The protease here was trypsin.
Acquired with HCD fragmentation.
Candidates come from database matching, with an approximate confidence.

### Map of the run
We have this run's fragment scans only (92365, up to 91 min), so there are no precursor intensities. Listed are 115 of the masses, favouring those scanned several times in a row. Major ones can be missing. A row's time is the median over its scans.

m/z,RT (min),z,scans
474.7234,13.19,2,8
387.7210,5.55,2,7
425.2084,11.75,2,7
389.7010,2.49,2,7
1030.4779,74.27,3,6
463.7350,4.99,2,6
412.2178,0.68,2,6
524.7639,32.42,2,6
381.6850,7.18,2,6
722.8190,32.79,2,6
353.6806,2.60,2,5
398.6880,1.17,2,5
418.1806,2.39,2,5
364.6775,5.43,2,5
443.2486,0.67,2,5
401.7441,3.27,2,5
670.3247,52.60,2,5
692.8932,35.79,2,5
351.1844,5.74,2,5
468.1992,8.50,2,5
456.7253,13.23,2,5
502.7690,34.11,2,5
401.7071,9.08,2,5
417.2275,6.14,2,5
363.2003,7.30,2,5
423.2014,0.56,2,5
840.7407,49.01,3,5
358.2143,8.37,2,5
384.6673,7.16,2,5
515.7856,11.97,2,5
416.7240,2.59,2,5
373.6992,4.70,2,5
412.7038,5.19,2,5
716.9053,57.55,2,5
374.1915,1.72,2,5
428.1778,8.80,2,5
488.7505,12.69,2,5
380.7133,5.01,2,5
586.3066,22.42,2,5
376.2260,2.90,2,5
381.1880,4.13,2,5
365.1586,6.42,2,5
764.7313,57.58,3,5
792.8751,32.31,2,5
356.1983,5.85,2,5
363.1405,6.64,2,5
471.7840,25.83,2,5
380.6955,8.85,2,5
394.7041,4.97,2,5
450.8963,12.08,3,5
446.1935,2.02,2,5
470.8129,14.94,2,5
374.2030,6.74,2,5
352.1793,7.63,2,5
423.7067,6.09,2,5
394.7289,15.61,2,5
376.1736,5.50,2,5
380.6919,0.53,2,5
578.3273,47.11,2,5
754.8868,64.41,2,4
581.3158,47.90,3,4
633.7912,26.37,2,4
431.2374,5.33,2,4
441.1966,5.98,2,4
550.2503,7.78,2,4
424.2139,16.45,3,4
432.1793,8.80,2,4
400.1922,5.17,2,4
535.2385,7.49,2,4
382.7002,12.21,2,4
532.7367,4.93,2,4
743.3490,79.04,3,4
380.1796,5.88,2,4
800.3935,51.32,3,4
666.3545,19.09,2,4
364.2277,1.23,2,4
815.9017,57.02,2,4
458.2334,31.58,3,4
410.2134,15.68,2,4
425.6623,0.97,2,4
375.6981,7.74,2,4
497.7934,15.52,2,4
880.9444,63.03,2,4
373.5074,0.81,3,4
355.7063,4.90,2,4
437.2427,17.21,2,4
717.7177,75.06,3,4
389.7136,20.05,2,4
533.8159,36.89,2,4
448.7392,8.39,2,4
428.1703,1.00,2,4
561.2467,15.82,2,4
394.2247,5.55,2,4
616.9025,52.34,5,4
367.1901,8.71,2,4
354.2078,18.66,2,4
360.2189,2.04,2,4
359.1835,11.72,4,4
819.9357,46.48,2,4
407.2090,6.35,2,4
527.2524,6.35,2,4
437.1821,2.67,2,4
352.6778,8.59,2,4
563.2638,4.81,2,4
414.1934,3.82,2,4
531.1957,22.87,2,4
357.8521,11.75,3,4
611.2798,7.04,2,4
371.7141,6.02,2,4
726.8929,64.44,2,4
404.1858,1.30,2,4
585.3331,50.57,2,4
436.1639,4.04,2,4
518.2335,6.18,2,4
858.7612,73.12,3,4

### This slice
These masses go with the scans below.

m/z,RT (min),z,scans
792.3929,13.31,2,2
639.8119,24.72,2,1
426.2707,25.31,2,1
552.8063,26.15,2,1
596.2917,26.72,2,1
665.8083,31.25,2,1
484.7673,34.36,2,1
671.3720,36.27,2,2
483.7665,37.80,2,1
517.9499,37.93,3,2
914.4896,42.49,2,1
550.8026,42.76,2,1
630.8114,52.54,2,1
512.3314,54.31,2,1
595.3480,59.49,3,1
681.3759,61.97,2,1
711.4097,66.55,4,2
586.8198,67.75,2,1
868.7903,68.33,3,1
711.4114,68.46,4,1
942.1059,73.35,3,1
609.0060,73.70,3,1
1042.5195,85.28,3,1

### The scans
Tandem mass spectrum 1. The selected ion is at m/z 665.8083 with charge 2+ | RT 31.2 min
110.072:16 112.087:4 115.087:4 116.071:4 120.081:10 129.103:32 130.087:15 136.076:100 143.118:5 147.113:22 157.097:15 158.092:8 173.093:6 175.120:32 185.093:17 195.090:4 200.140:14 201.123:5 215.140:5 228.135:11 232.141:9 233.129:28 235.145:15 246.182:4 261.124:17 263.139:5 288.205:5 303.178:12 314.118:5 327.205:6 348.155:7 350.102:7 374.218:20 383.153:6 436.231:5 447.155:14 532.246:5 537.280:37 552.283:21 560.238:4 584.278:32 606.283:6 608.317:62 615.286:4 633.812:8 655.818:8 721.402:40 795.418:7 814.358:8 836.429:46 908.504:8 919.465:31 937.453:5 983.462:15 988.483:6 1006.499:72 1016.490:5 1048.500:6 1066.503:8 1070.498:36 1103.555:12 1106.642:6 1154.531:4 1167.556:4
Peptide: YPSM[Oxidation]DLAYAAGR (confidence 0.99)
Labelled peaks:
175.120 y1
232.141 y2
303.178 y3
374.218 y4
537.280 y5
608.317 y6
721.402 y7
836.429 y8
983.462 y9
1070.498 y10
1167.556 y11
584.278 y11++
261.124 b2
348.155 b3
158.092 y1-NH3
919.465 y9-CH4SO
1006.499 y10-CH4SO
1103.555 y11-CH4SO
552.283 y11-CH4SO++
233.129 a2
633.812 precursor-CH4SO++
157.097 PS-CO internal
185.093 PS internal
350.102 SM[Oxidation]D internal
447.155 PSM[Oxidation]D internal
560.238 PSM[Oxidation]DL internal
112.087 immonium R-NH3
136.076 immonium Y

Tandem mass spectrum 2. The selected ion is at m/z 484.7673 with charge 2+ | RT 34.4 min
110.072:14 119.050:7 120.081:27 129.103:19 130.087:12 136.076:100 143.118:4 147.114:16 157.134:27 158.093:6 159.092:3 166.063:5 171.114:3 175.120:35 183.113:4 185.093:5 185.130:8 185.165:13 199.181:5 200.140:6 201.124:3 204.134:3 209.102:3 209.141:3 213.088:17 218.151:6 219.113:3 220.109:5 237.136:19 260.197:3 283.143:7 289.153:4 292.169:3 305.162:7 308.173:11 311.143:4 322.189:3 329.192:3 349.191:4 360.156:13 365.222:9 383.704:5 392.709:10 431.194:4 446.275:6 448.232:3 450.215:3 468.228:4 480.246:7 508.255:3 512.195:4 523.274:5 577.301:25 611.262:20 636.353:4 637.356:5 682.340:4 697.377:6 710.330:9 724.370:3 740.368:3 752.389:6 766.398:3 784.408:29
Peptide: ALSGGHTLGR (confidence 0.98)
Labelled peaks:
175.120 y1
446.275 y4
292.169 y5++
697.377 y7
349.191 y7++
784.408 y8
392.709 y8++
185.130 b2
158.093 y1-NH3
766.398 y8-H2O
383.704 y8-H2O++
157.134 a2
110.072 immonium H

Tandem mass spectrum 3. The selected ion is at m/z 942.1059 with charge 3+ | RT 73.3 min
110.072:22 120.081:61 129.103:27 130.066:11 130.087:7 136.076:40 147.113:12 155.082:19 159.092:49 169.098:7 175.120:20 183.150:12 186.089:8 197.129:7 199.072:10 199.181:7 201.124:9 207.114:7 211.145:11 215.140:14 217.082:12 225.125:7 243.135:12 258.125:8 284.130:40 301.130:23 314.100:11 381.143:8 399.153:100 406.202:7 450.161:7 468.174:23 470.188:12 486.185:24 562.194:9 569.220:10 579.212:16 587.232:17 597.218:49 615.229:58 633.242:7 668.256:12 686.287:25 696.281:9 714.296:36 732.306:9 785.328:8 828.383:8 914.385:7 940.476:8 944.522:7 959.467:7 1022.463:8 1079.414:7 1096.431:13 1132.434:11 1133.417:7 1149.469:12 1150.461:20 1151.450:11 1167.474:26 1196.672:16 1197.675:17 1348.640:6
Peptide: FSQMFHLMPTQQGSFYVMNDIFR (confidence 0.30); or ANMDEWANFRSLAGTDGWSARGGQAR (confidence 0.15)
The evidence is split between these peptides.
Labelled peaks (best match):
175.120 y1
1022.463 b8
1348.640 b11
207.114 a2
110.072 immonium H
120.081 immonium F
136.076 immonium Y

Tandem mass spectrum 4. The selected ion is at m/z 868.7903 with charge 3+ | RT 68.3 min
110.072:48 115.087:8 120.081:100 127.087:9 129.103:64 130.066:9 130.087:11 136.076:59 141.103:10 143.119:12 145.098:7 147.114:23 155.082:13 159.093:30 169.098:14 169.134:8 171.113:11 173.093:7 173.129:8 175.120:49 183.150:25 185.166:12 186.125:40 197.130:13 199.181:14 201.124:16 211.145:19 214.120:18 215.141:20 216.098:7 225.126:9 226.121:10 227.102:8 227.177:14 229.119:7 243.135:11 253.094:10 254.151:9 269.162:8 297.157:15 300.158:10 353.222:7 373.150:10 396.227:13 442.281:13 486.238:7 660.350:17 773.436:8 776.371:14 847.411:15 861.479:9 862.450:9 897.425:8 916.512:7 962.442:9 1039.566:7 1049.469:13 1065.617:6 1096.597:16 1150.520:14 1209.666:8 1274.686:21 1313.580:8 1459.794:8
Peptide: EGWIIGKPAILLYTSDAGETWQR (confidence 0.99)
Labelled peaks:
175.120 y1
776.371 y6
847.411 y7
962.442 y8
1049.469 y9
1150.520 y10
1313.580 y11
862.450 y15++
1209.666 y21++
373.150 b3
486.238 b4
1065.617 b10
136.076 immonium Y
159.093 immonium W

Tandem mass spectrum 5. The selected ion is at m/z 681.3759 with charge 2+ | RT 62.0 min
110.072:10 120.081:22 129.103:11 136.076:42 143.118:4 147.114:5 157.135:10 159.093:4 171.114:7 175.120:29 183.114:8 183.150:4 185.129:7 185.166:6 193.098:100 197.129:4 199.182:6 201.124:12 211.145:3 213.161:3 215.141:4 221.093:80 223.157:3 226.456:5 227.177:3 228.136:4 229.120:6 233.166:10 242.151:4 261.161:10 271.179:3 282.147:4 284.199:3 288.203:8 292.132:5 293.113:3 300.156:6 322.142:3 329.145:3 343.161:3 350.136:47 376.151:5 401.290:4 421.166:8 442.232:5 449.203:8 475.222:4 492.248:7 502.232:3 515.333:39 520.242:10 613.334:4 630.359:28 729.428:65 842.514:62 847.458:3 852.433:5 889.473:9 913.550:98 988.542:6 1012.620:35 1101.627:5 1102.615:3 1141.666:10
Peptide: GYEVAIVDNLIR (confidence 0.99)
Labelled peaks:
175.120 y1
288.203 y2
401.290 y3
515.333 y4
630.359 y5
729.428 y6
842.514 y7
913.550 y8
1012.620 y9
1141.666 y10
221.093 b2
350.136 b3
449.203 b4
520.242 b5
271.179 y2-NH3
613.334 y5-NH3
502.232 b5-H2O
193.098 a2
322.142 a3
492.248 a5
143.118 VA-CO internal
157.135 AI-CO internal
171.114 VA internal
185.129 AI internal
185.166 IV-CO internal
199.182 LI-CO internal
201.124 EV-CO internal
213.161 IV internal
227.177 LI internal
228.136 NL internal
229.120 EV internal
282.147 EVA-H2O internal
284.199 VAI internal
293.113 YE internal
300.156 EVA internal
329.145 VDN internal
343.161 DNL internal
442.232 IVDN internal
136.076 immonium Y

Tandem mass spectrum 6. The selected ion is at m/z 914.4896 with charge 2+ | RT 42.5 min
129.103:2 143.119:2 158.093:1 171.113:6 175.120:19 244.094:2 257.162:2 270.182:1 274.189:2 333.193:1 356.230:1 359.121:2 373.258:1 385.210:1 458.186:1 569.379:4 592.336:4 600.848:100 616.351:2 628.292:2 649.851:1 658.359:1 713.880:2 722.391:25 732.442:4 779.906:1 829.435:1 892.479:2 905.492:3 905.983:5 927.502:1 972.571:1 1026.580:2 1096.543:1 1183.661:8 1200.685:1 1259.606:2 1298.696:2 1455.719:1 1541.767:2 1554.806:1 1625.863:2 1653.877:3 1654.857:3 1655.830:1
Peptide: VAVDQDPNTRYPVVVR (confidence 0.99)
Labelled peaks:
175.120 y1
274.189 y2
373.258 y3
569.379 y5
732.442 y6
1200.685 y10
600.848 y10++
658.359 y11++
722.391 y12++
779.906 y13++
829.435 y14++
171.113 b2
270.182 b3
385.210 b4
628.292 b6
1096.543 b10
1259.606 b11
1455.719 b13
1554.806 b14
1653.877 b15
158.093 y1-NH3
257.162 y2-NH3
356.230 y3-NH3
972.571 y8-NH3
1183.661 y10-NH3
592.336 y10-NH3++
1298.696 y11-NH3
649.851 y11-NH3++
713.880 y12-NH3++
1541.767 y13-NH3
143.119 a2
1625.863 a15
905.492 precursor-H2O++
905.983 precursor-NH3++
244.094 DQ internal
359.121 DQD internal
458.186 VDQD internal

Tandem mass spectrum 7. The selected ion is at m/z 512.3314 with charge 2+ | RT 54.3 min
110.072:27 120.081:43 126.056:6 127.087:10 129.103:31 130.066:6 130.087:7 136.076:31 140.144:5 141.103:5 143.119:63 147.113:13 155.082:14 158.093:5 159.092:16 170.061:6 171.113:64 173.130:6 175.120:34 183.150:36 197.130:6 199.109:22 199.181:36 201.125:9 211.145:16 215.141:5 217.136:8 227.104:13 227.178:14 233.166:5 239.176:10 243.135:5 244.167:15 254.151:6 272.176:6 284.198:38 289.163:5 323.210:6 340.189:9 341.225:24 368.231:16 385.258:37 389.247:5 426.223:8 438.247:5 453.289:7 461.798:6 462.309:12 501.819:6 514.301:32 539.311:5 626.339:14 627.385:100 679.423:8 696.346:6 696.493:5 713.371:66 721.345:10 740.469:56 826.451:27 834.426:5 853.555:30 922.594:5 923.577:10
Peptide: GILIIEPIR (confidence 0.99)
Labelled peaks:
175.120 y1
385.258 y3
514.301 y4
627.385 y5
740.469 y6
853.555 y7
171.113 b2
284.198 b3
158.093 y1-NH3
368.231 y3-NH3
143.119 a2
183.150 PI-CO internal
199.109 EP-CO internal
199.181 IL-CO internal
211.145 PI internal
215.141 IE-CO internal
227.104 EP internal
227.178 IL internal
243.135 IE internal
340.189 IEP internal

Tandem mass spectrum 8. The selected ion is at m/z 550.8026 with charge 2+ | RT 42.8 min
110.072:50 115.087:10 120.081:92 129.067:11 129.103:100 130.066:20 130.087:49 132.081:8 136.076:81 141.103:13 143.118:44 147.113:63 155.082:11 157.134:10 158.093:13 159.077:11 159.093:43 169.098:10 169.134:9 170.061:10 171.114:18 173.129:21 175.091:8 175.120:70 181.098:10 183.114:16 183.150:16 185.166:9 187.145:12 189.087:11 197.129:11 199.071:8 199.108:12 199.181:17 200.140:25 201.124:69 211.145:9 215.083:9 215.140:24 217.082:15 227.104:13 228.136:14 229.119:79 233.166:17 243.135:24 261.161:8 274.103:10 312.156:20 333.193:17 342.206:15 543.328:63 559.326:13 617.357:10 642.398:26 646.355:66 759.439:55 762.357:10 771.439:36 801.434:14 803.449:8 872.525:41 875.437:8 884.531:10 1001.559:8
Peptide: DTIEVPIASR (confidence 0.90)
Labelled peaks:
175.120 y1
333.193 y3
543.328 y5
642.398 y6
771.439 y7
884.531 y8
217.082 b2
158.093 y1-NH3
199.071 b2-H2O
312.156 b3-H2O
189.087 a2

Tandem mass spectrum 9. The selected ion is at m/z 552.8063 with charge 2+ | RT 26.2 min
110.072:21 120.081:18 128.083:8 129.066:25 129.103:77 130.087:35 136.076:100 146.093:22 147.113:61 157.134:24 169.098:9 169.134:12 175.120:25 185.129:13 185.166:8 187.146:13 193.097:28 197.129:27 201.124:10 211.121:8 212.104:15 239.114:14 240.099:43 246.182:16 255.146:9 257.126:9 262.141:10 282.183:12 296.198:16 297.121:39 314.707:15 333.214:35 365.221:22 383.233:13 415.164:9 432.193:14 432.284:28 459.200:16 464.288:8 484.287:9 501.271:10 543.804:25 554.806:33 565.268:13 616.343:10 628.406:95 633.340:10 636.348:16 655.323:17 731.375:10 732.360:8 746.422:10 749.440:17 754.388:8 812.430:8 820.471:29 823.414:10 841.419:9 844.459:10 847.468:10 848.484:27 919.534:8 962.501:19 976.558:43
Peptide: QQGYPVVSVK (confidence 0.99)
Labelled peaks:
147.113 y1
246.182 y2
333.214 y3
432.284 y4
628.406 y6
314.707 y6++
848.484 y8
976.558 y9
257.126 b2
129.103 y1-H2O
130.087 y1-NH3
239.114 b2-H2O
240.099 b2-NH3
297.121 b3-NH3
459.200 b4-H2O
655.323 b6-H2O
754.388 b7-H2O
841.419 b8-H2O
543.804 precursor-H2O++
169.134 PV-CO internal
197.129 PV internal
296.198 PVV internal
383.233 PVVS internal
136.076 immonium Y

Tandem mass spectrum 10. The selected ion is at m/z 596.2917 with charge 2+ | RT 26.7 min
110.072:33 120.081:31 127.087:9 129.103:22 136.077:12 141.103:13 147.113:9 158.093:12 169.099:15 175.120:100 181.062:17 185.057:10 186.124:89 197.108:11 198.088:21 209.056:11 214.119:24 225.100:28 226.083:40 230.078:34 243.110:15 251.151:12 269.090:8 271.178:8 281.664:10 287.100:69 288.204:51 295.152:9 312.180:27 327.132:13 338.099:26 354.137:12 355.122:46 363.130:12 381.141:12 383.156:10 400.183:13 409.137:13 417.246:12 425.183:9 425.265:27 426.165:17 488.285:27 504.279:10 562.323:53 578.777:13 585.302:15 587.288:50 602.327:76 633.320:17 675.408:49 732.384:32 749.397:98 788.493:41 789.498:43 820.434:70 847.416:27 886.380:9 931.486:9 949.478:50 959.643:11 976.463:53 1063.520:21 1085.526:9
Peptide: QNEAFNAELR (confidence 0.99)
Labelled peaks:
175.120 y1
288.204 y2
417.246 y3
488.285 y4
602.327 y5
749.397 y6
820.434 y7
949.478 y8
1063.520 y9
243.110 b2
158.093 y1-NH3
271.178 y2-NH3
585.302 y5-NH3
225.100 b2-H2O
226.083 b2-NH3
425.183 b4-H2O
426.165 b4-NH3
886.380 b8-H2O
587.288 precursor-H2O++
120.081 immonium F
Looks chimeric with: NVEDVETIDR, charge 2, m/z 595.29; its peaks: b2 214.119, y4 504.279, y5 633.320, y7 847.416, y8 976.463

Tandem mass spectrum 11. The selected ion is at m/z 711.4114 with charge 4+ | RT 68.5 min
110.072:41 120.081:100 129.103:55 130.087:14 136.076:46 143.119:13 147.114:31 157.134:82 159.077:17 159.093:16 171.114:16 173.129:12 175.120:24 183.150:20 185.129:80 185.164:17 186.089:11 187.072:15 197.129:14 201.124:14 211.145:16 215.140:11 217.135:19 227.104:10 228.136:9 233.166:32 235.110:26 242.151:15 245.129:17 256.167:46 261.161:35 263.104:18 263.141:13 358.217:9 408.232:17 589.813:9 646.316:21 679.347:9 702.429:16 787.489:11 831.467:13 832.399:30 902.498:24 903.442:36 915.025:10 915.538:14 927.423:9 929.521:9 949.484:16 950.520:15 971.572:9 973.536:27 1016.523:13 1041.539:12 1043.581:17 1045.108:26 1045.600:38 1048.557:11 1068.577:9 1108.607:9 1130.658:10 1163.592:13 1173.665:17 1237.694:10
Peptide: ALALGASGIFIGRPVVFSLAAEGEAGIKK (confidence 0.90)
Labelled peaks:
147.114 y1
702.429 y7
831.467 y8
902.498 y9
973.536 y10
1173.665 y12
915.025 y18++
971.572 y19++
1045.108 y20++
1237.694 y25++
185.129 b2
256.167 b3
129.103 y1-H2O
130.087 y1-NH3
157.134 a2
242.151 ALG internal
120.081 immonium F
1045.600 y20++ M+1

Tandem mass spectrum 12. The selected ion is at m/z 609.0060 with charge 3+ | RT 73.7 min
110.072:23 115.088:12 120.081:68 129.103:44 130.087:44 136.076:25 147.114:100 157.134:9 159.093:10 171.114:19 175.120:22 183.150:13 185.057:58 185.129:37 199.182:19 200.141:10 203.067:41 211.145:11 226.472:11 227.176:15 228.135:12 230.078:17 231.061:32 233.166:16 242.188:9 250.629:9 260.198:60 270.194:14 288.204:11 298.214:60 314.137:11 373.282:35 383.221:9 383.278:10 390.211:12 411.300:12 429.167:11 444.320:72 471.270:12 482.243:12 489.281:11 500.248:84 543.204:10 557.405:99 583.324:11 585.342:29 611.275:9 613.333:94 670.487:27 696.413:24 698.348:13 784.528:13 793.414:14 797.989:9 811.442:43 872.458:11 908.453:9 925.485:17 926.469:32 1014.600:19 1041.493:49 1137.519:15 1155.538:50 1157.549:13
Peptide: DDLRLPTDDNLLALIK (confidence 0.99)
Labelled peaks:
147.114 y1
260.198 y2
373.282 y3
444.320 y4
557.405 y5
670.487 y6
784.528 y7
1014.600 y9
797.989 y14++
231.061 b2
500.248 b4
250.629 b4++
613.333 b5
811.442 b7
926.469 b8
1041.493 b9
1155.538 b10
129.103 y1-H2O
130.087 y1-NH3
242.188 y2-H2O
482.243 b4-H2O
793.414 b7-H2O
908.453 b8-H2O
1137.519 b10-H2O
203.067 a2
585.342 a5
157.134 LA-CO internal
183.150 LP-CO internal
185.129 LA internal
199.182 LL-CO internal
200.141 NL-CO internal
211.145 LP internal
227.176 LL internal
228.135 NL internal
230.078 DN internal
270.194 LR internal
298.214 LLA internal
314.137 PTD internal
383.278 LRL internal
411.300 LLAL internal
429.167 PTDD internal
543.204 PTDDN internal

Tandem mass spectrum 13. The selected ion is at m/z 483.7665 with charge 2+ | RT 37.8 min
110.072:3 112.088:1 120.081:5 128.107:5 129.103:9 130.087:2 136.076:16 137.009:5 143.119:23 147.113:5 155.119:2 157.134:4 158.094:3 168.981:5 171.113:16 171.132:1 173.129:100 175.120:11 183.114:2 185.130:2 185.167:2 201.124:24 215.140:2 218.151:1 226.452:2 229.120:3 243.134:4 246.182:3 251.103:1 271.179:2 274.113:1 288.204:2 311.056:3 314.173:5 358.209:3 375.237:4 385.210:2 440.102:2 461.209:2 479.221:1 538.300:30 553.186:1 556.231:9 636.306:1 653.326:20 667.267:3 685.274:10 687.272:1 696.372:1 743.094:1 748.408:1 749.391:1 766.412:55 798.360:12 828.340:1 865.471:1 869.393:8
Peptide: TVLDYSLR (confidence 0.99)
Labelled peaks:
175.120 y1
288.204 y2
375.237 y3
538.300 y4
653.326 y5
766.412 y6
865.471 y7
201.124 b2
158.094 y1-NH3
271.179 y2-NH3
358.209 y3-NH3
636.306 y5-NH3
748.408 y6-H2O
749.391 y6-NH3
183.114 b2-H2O
173.129 a2
229.120 LD internal
251.103 YS internal
112.088 immonium R-NH3
136.076 immonium Y

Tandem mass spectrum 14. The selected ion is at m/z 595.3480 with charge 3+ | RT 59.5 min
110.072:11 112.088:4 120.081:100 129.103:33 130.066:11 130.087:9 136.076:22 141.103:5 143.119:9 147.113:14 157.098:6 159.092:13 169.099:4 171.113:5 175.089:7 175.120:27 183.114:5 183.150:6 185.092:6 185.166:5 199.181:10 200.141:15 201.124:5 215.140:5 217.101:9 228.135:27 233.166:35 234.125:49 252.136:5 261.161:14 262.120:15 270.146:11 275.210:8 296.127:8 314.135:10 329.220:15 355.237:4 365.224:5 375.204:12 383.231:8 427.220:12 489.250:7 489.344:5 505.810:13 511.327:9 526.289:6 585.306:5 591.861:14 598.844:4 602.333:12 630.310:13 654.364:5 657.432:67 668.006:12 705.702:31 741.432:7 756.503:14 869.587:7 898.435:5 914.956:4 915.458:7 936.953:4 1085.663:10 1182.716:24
Peptide: NFLNLPSEIVPATLKK (confidence 0.99)
Labelled peaks:
147.113 y1
275.210 y2
489.344 y4
657.432 y6
329.220 y6++
756.503 y7
869.587 y8
1085.663 y10
1182.716 y11
591.861 y11++
262.120 b2
375.204 b3
489.250 b4
602.333 b5
915.458 b8
129.103 y1-H2O
130.087 y1-NH3
585.306 b5-NH3
898.435 b8-NH3
234.125 a2
141.103 PA-CO internal
157.098 PS-CO internal
169.099 PA internal
185.092 PS internal
200.141 LN-CO internal
215.140 TL internal
228.135 LN internal
233.166 FL-CO internal
252.136 PAT-H2O internal
261.161 FL internal
270.146 PAT internal
296.127 PSE-H2O internal
314.135 PSE internal
383.231 PATL internal
427.220 LPSE internal
511.327 PATLK internal
526.289 PSEIV internal
120.081 immonium F

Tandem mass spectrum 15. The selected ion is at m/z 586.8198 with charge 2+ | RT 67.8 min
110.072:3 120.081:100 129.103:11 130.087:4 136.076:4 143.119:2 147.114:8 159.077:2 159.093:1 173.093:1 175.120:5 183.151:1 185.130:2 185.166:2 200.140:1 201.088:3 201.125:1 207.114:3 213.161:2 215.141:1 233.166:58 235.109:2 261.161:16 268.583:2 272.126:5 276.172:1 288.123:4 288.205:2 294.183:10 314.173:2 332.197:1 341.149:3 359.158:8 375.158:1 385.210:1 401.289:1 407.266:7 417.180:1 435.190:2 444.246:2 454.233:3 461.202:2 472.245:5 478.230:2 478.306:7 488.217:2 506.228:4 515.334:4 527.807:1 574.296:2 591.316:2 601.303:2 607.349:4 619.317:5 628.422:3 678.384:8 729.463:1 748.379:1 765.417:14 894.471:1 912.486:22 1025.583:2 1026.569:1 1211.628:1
Peptide: unknown

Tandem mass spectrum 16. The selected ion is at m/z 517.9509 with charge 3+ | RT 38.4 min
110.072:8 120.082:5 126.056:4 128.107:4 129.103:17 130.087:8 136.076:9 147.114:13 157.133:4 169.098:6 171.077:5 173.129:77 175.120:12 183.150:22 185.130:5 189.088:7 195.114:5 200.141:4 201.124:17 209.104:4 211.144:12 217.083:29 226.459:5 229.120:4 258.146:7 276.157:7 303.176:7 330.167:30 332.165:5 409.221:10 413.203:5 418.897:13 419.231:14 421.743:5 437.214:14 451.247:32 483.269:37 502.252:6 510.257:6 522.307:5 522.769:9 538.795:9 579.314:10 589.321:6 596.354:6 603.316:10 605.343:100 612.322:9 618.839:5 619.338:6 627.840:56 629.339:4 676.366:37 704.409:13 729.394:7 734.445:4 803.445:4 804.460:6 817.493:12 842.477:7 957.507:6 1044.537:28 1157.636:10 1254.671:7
Peptide: SLPPLSDLARPEEK (confidence 0.99)
Labelled peaks:
147.114 y1
276.157 y2
502.252 y4
729.394 y6
842.477 y7
421.743 y7++
957.507 y8
1044.537 y9
522.769 y9++
1157.636 y10
579.314 y10++
1254.671 y11
627.840 y11++
418.897 y11+++
676.366 y12++
451.247 y12+++
201.124 b2
129.103 y1-H2O
130.087 y1-NH3
258.146 y2-H2O
618.839 y11-H2O++
173.129 a2
413.203 PLSD internal
510.257 PPLSD internal
419.231 y11+++ M+1
619.338 y11-H2O++ M+1

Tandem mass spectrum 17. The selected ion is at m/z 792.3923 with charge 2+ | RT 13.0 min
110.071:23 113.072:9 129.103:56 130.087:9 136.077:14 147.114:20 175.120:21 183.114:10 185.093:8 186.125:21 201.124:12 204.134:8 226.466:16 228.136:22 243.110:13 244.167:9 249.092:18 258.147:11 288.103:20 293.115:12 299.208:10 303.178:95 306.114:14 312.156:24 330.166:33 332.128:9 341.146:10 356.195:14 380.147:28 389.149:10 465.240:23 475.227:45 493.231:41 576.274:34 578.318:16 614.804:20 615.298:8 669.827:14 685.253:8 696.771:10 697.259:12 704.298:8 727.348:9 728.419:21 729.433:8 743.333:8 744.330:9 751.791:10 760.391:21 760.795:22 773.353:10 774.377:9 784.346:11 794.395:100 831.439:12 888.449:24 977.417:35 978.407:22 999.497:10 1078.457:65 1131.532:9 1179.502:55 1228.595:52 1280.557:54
Peptide: INQPDQGAGGAQTAQK (confidence 0.90)
Labelled peaks:
147.114 y1
760.391 y8
831.439 y9
888.449 y10
1131.532 y12
1228.595 y13
614.804 y13++
228.136 b2
356.195 b3
129.103 y1-H2O
130.087 y1-NH3
258.147 y2-NH3
999.497 y11-NH3
669.827 y14-H2O++
727.348 y15-NH3++

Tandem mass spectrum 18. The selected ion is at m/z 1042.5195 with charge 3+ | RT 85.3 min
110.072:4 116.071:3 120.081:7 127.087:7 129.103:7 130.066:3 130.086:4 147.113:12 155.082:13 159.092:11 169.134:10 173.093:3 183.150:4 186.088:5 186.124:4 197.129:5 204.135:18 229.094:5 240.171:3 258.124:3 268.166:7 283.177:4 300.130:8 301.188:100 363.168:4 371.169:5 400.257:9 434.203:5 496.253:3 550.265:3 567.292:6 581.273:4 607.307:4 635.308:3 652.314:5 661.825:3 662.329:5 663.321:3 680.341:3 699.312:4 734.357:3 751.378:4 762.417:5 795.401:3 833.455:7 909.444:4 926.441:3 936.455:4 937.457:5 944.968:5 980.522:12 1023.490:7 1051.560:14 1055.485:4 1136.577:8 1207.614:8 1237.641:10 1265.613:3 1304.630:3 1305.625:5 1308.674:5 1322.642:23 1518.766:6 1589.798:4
Peptide: GPIENLFDHIADPVANNAWAFATNFVPGK (confidence 0.99)
Labelled peaks:
147.113 y1
204.135 y2
301.188 y3
400.257 y4
762.417 y7
833.455 y8
980.522 y9
1051.560 y10
1237.641 y11
1308.674 y12
155.082 b2
268.166 b3
1023.490 b9
1136.577 b10
1207.614 b11
1322.642 b12
661.825 b12++
1518.766 b14
1589.798 b15
795.401 b15++
909.444 b17++
944.968 b18++
129.103 y1-H2O
130.086 y1-NH3
186.124 y2-H2O
283.177 y3-H2O
607.307 b6-NH3
1304.630 b12-H2O
1305.625 b12-NH3
751.378 b14-NH3++
936.455 b18-NH3++
127.087 a2
240.171 a3
169.134 PV-CO internal
173.093 AT internal
186.088 AN internal
197.129 PV internal
229.094 NN internal
258.124 AW internal
300.130 ANN internal
363.168 TNF internal
371.169 ANNA internal
434.203 FATN internal
496.253 PVANN internal
567.292 PVANNA internal
110.072 immonium H
120.081 immonium F
159.092 immonium W
662.329 b12++ M+1

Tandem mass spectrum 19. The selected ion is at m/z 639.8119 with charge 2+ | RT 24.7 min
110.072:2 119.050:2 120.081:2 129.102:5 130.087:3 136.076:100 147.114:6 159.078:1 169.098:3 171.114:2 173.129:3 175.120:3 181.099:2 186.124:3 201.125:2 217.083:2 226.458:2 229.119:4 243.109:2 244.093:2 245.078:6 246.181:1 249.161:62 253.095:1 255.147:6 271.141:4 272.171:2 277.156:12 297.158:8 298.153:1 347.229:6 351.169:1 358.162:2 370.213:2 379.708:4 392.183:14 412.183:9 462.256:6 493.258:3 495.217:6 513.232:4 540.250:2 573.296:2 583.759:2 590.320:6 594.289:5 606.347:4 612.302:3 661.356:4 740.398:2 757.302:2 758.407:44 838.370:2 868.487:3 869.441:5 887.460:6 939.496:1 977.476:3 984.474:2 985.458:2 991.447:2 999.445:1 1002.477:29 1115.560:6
Peptide: YLDEPAQDTVK (confidence 0.99)
Labelled peaks:
147.114 y1
246.181 y2
347.229 y3
462.256 y4
590.320 y5
661.356 y6
758.407 y7
379.708 y7++
887.460 y8
1002.477 y9
1115.560 y10
277.156 b2
392.183 b3
129.102 y1-H2O
130.087 y1-NH3
573.296 y5-NH3
740.398 y7-H2O
869.441 y8-H2O
984.474 y9-H2O
985.458 y9-NH3
249.161 a2
169.098 PA internal
173.129 TV-CO internal
201.125 TV internal
217.083 DT internal
229.119 LD internal
244.093 QD internal
245.078 DE internal
297.158 PAQ internal
358.162 LDE internal
412.183 PAQD internal
513.232 PAQDT internal
612.302 PAQDTV internal
136.076 immonium Y

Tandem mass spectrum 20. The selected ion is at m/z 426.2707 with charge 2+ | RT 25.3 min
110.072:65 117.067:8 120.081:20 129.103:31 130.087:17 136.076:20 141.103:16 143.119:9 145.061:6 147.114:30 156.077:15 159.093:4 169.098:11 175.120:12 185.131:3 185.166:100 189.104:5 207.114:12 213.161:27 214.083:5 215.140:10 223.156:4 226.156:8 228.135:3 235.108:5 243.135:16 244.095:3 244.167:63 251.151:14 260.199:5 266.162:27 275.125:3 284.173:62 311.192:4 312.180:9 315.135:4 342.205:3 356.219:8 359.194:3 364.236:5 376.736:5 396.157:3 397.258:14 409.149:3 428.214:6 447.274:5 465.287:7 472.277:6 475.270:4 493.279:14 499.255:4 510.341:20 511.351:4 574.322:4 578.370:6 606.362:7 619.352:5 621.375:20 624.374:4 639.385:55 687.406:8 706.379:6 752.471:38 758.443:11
Peptide: VLELLHK (confidence 0.45); or VLELIHK (confidence 0.45)
The sequence fits with Ile and with Leu.
Labelled peaks (best match):
147.114 y1
284.173 y2
397.258 y3
510.341 y4
639.385 y5
752.471 y6
376.736 y6++
213.161 b2
342.205 b3
129.103 y1-H2O
130.087 y1-NH3
266.162 y2-H2O
621.375 y5-H2O
311.192 y5-H2O++
185.166 a2
215.140 LE-CO internal
223.156 LH-CO internal
243.135 LE internal
251.151 LH internal
356.219 LEL internal
364.236 LLH internal
493.279 ELLH internal
110.072 immonium H

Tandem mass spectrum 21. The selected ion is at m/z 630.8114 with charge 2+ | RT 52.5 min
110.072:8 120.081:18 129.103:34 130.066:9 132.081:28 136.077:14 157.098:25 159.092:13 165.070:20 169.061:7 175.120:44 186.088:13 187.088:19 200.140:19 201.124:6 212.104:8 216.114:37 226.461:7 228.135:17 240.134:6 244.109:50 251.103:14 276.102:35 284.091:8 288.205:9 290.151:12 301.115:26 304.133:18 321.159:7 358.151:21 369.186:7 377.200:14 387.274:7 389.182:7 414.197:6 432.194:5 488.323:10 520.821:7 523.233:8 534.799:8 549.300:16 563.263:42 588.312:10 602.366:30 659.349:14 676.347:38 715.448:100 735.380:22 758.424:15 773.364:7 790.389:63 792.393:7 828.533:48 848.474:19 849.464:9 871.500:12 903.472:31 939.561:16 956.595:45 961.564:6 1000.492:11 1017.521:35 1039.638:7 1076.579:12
Peptide: GWNLNLGEMAR (confidence 0.99)
Labelled peaks:
175.120 y1
377.200 y3
563.263 y5
676.347 y6
790.389 y7
903.472 y8
1017.521 y9
244.109 b2
358.151 b3
773.364 y7-NH3
1000.492 y9-NH3
216.114 a2
414.197 NLGE internal
159.092 immonium W

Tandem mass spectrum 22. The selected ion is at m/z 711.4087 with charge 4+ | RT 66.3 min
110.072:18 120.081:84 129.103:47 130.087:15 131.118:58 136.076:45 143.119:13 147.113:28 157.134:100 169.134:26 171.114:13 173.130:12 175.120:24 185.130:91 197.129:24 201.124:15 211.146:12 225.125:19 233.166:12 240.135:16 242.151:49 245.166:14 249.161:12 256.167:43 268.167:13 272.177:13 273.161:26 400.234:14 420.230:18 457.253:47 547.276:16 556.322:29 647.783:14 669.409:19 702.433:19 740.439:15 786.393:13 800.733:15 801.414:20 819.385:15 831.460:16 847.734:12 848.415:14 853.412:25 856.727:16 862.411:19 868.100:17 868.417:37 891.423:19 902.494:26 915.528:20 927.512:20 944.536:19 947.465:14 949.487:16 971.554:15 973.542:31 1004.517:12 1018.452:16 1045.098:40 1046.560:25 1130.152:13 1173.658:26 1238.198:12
Same precursor as scan 11, but 2 min earlier. Recurring here: scan 11's b2, b3, y1, y8, y9, y10, y12 and y20++.
Peptide: ALALGASGIFIGRPVVFSLAAEGEAGIKK (confidence 0.90)
Labelled peaks:
147.113 y1
831.460 y8
902.494 y9
973.542 y10
1173.658 y12
1045.098 y20++
1130.152 y22++
185.130 b2
256.167 b3
129.103 y1-H2O
130.087 y1-NH3
157.134 a2
242.151 ALG internal
120.081 immonium F

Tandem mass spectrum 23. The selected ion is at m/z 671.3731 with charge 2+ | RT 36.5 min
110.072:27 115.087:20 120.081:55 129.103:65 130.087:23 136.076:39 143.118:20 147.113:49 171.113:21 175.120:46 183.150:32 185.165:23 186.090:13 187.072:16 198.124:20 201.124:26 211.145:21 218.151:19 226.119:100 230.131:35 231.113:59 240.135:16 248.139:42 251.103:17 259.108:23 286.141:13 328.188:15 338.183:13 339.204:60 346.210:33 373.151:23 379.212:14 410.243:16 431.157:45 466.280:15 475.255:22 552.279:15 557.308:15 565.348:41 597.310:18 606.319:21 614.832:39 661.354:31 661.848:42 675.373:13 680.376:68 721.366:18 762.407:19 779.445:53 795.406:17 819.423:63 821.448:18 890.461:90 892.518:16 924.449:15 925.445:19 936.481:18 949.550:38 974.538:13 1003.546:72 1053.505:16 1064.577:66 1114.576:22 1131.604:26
Peptide: LPQLAGSSIEGAAK (confidence 0.99)
Labelled peaks:
147.113 y1
218.151 y2
346.210 y4
475.255 y5
675.373 y7
762.407 y8
819.423 y9
890.461 y10
1003.546 y11
1131.604 y12
614.832 y13++
211.145 b2
339.204 b3
129.103 y1-H2O
130.087 y1-NH3
201.124 y2-NH3
1114.576 y12-NH3
606.319 y13-NH3++
183.150 a2
410.243 PQLA internal

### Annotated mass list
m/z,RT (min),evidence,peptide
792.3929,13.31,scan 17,INQPDQGAGGAQTAQK
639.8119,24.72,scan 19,YLDEPAQDTVK
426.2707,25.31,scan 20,VLELLHK (I or L uncertain)
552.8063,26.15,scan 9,QQGYPVVSVK
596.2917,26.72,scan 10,QNEAFNAELR
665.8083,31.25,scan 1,YPSM[Oxidation]DLAYAAGR
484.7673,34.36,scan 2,ALSGGHTLGR
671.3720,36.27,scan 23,LPQLAGSSIEGAAK
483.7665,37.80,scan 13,TVLDYSLR
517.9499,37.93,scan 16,SLPPLSDLARPEEK
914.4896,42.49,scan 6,VAVDQDPNTRYPVVVR
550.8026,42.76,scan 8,DTIEVPIASR
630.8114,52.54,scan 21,GWNLNLGEMAR
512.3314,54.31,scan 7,GILIIEPIR
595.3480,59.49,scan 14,NFLNLPSEIVPATLKK
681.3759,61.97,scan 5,GYEVAIVDNLIR
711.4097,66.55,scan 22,ALALGASGIFIGRPVVFSLAAEGEAGIKK
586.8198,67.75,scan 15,unknown
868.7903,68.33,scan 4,EGWIIGKPAILLYTSDAGETWQR
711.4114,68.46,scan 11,ALALGASGIFIGRPVVFSLAAEGEAGIKK
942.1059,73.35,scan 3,FSQMFHLMPTQQGSFYVMNDIFR (only a guess)
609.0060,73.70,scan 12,DDLRLPTDDNLLALIK
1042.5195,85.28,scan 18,GPIENLFDHIADPVANNAWAFATNFVPGK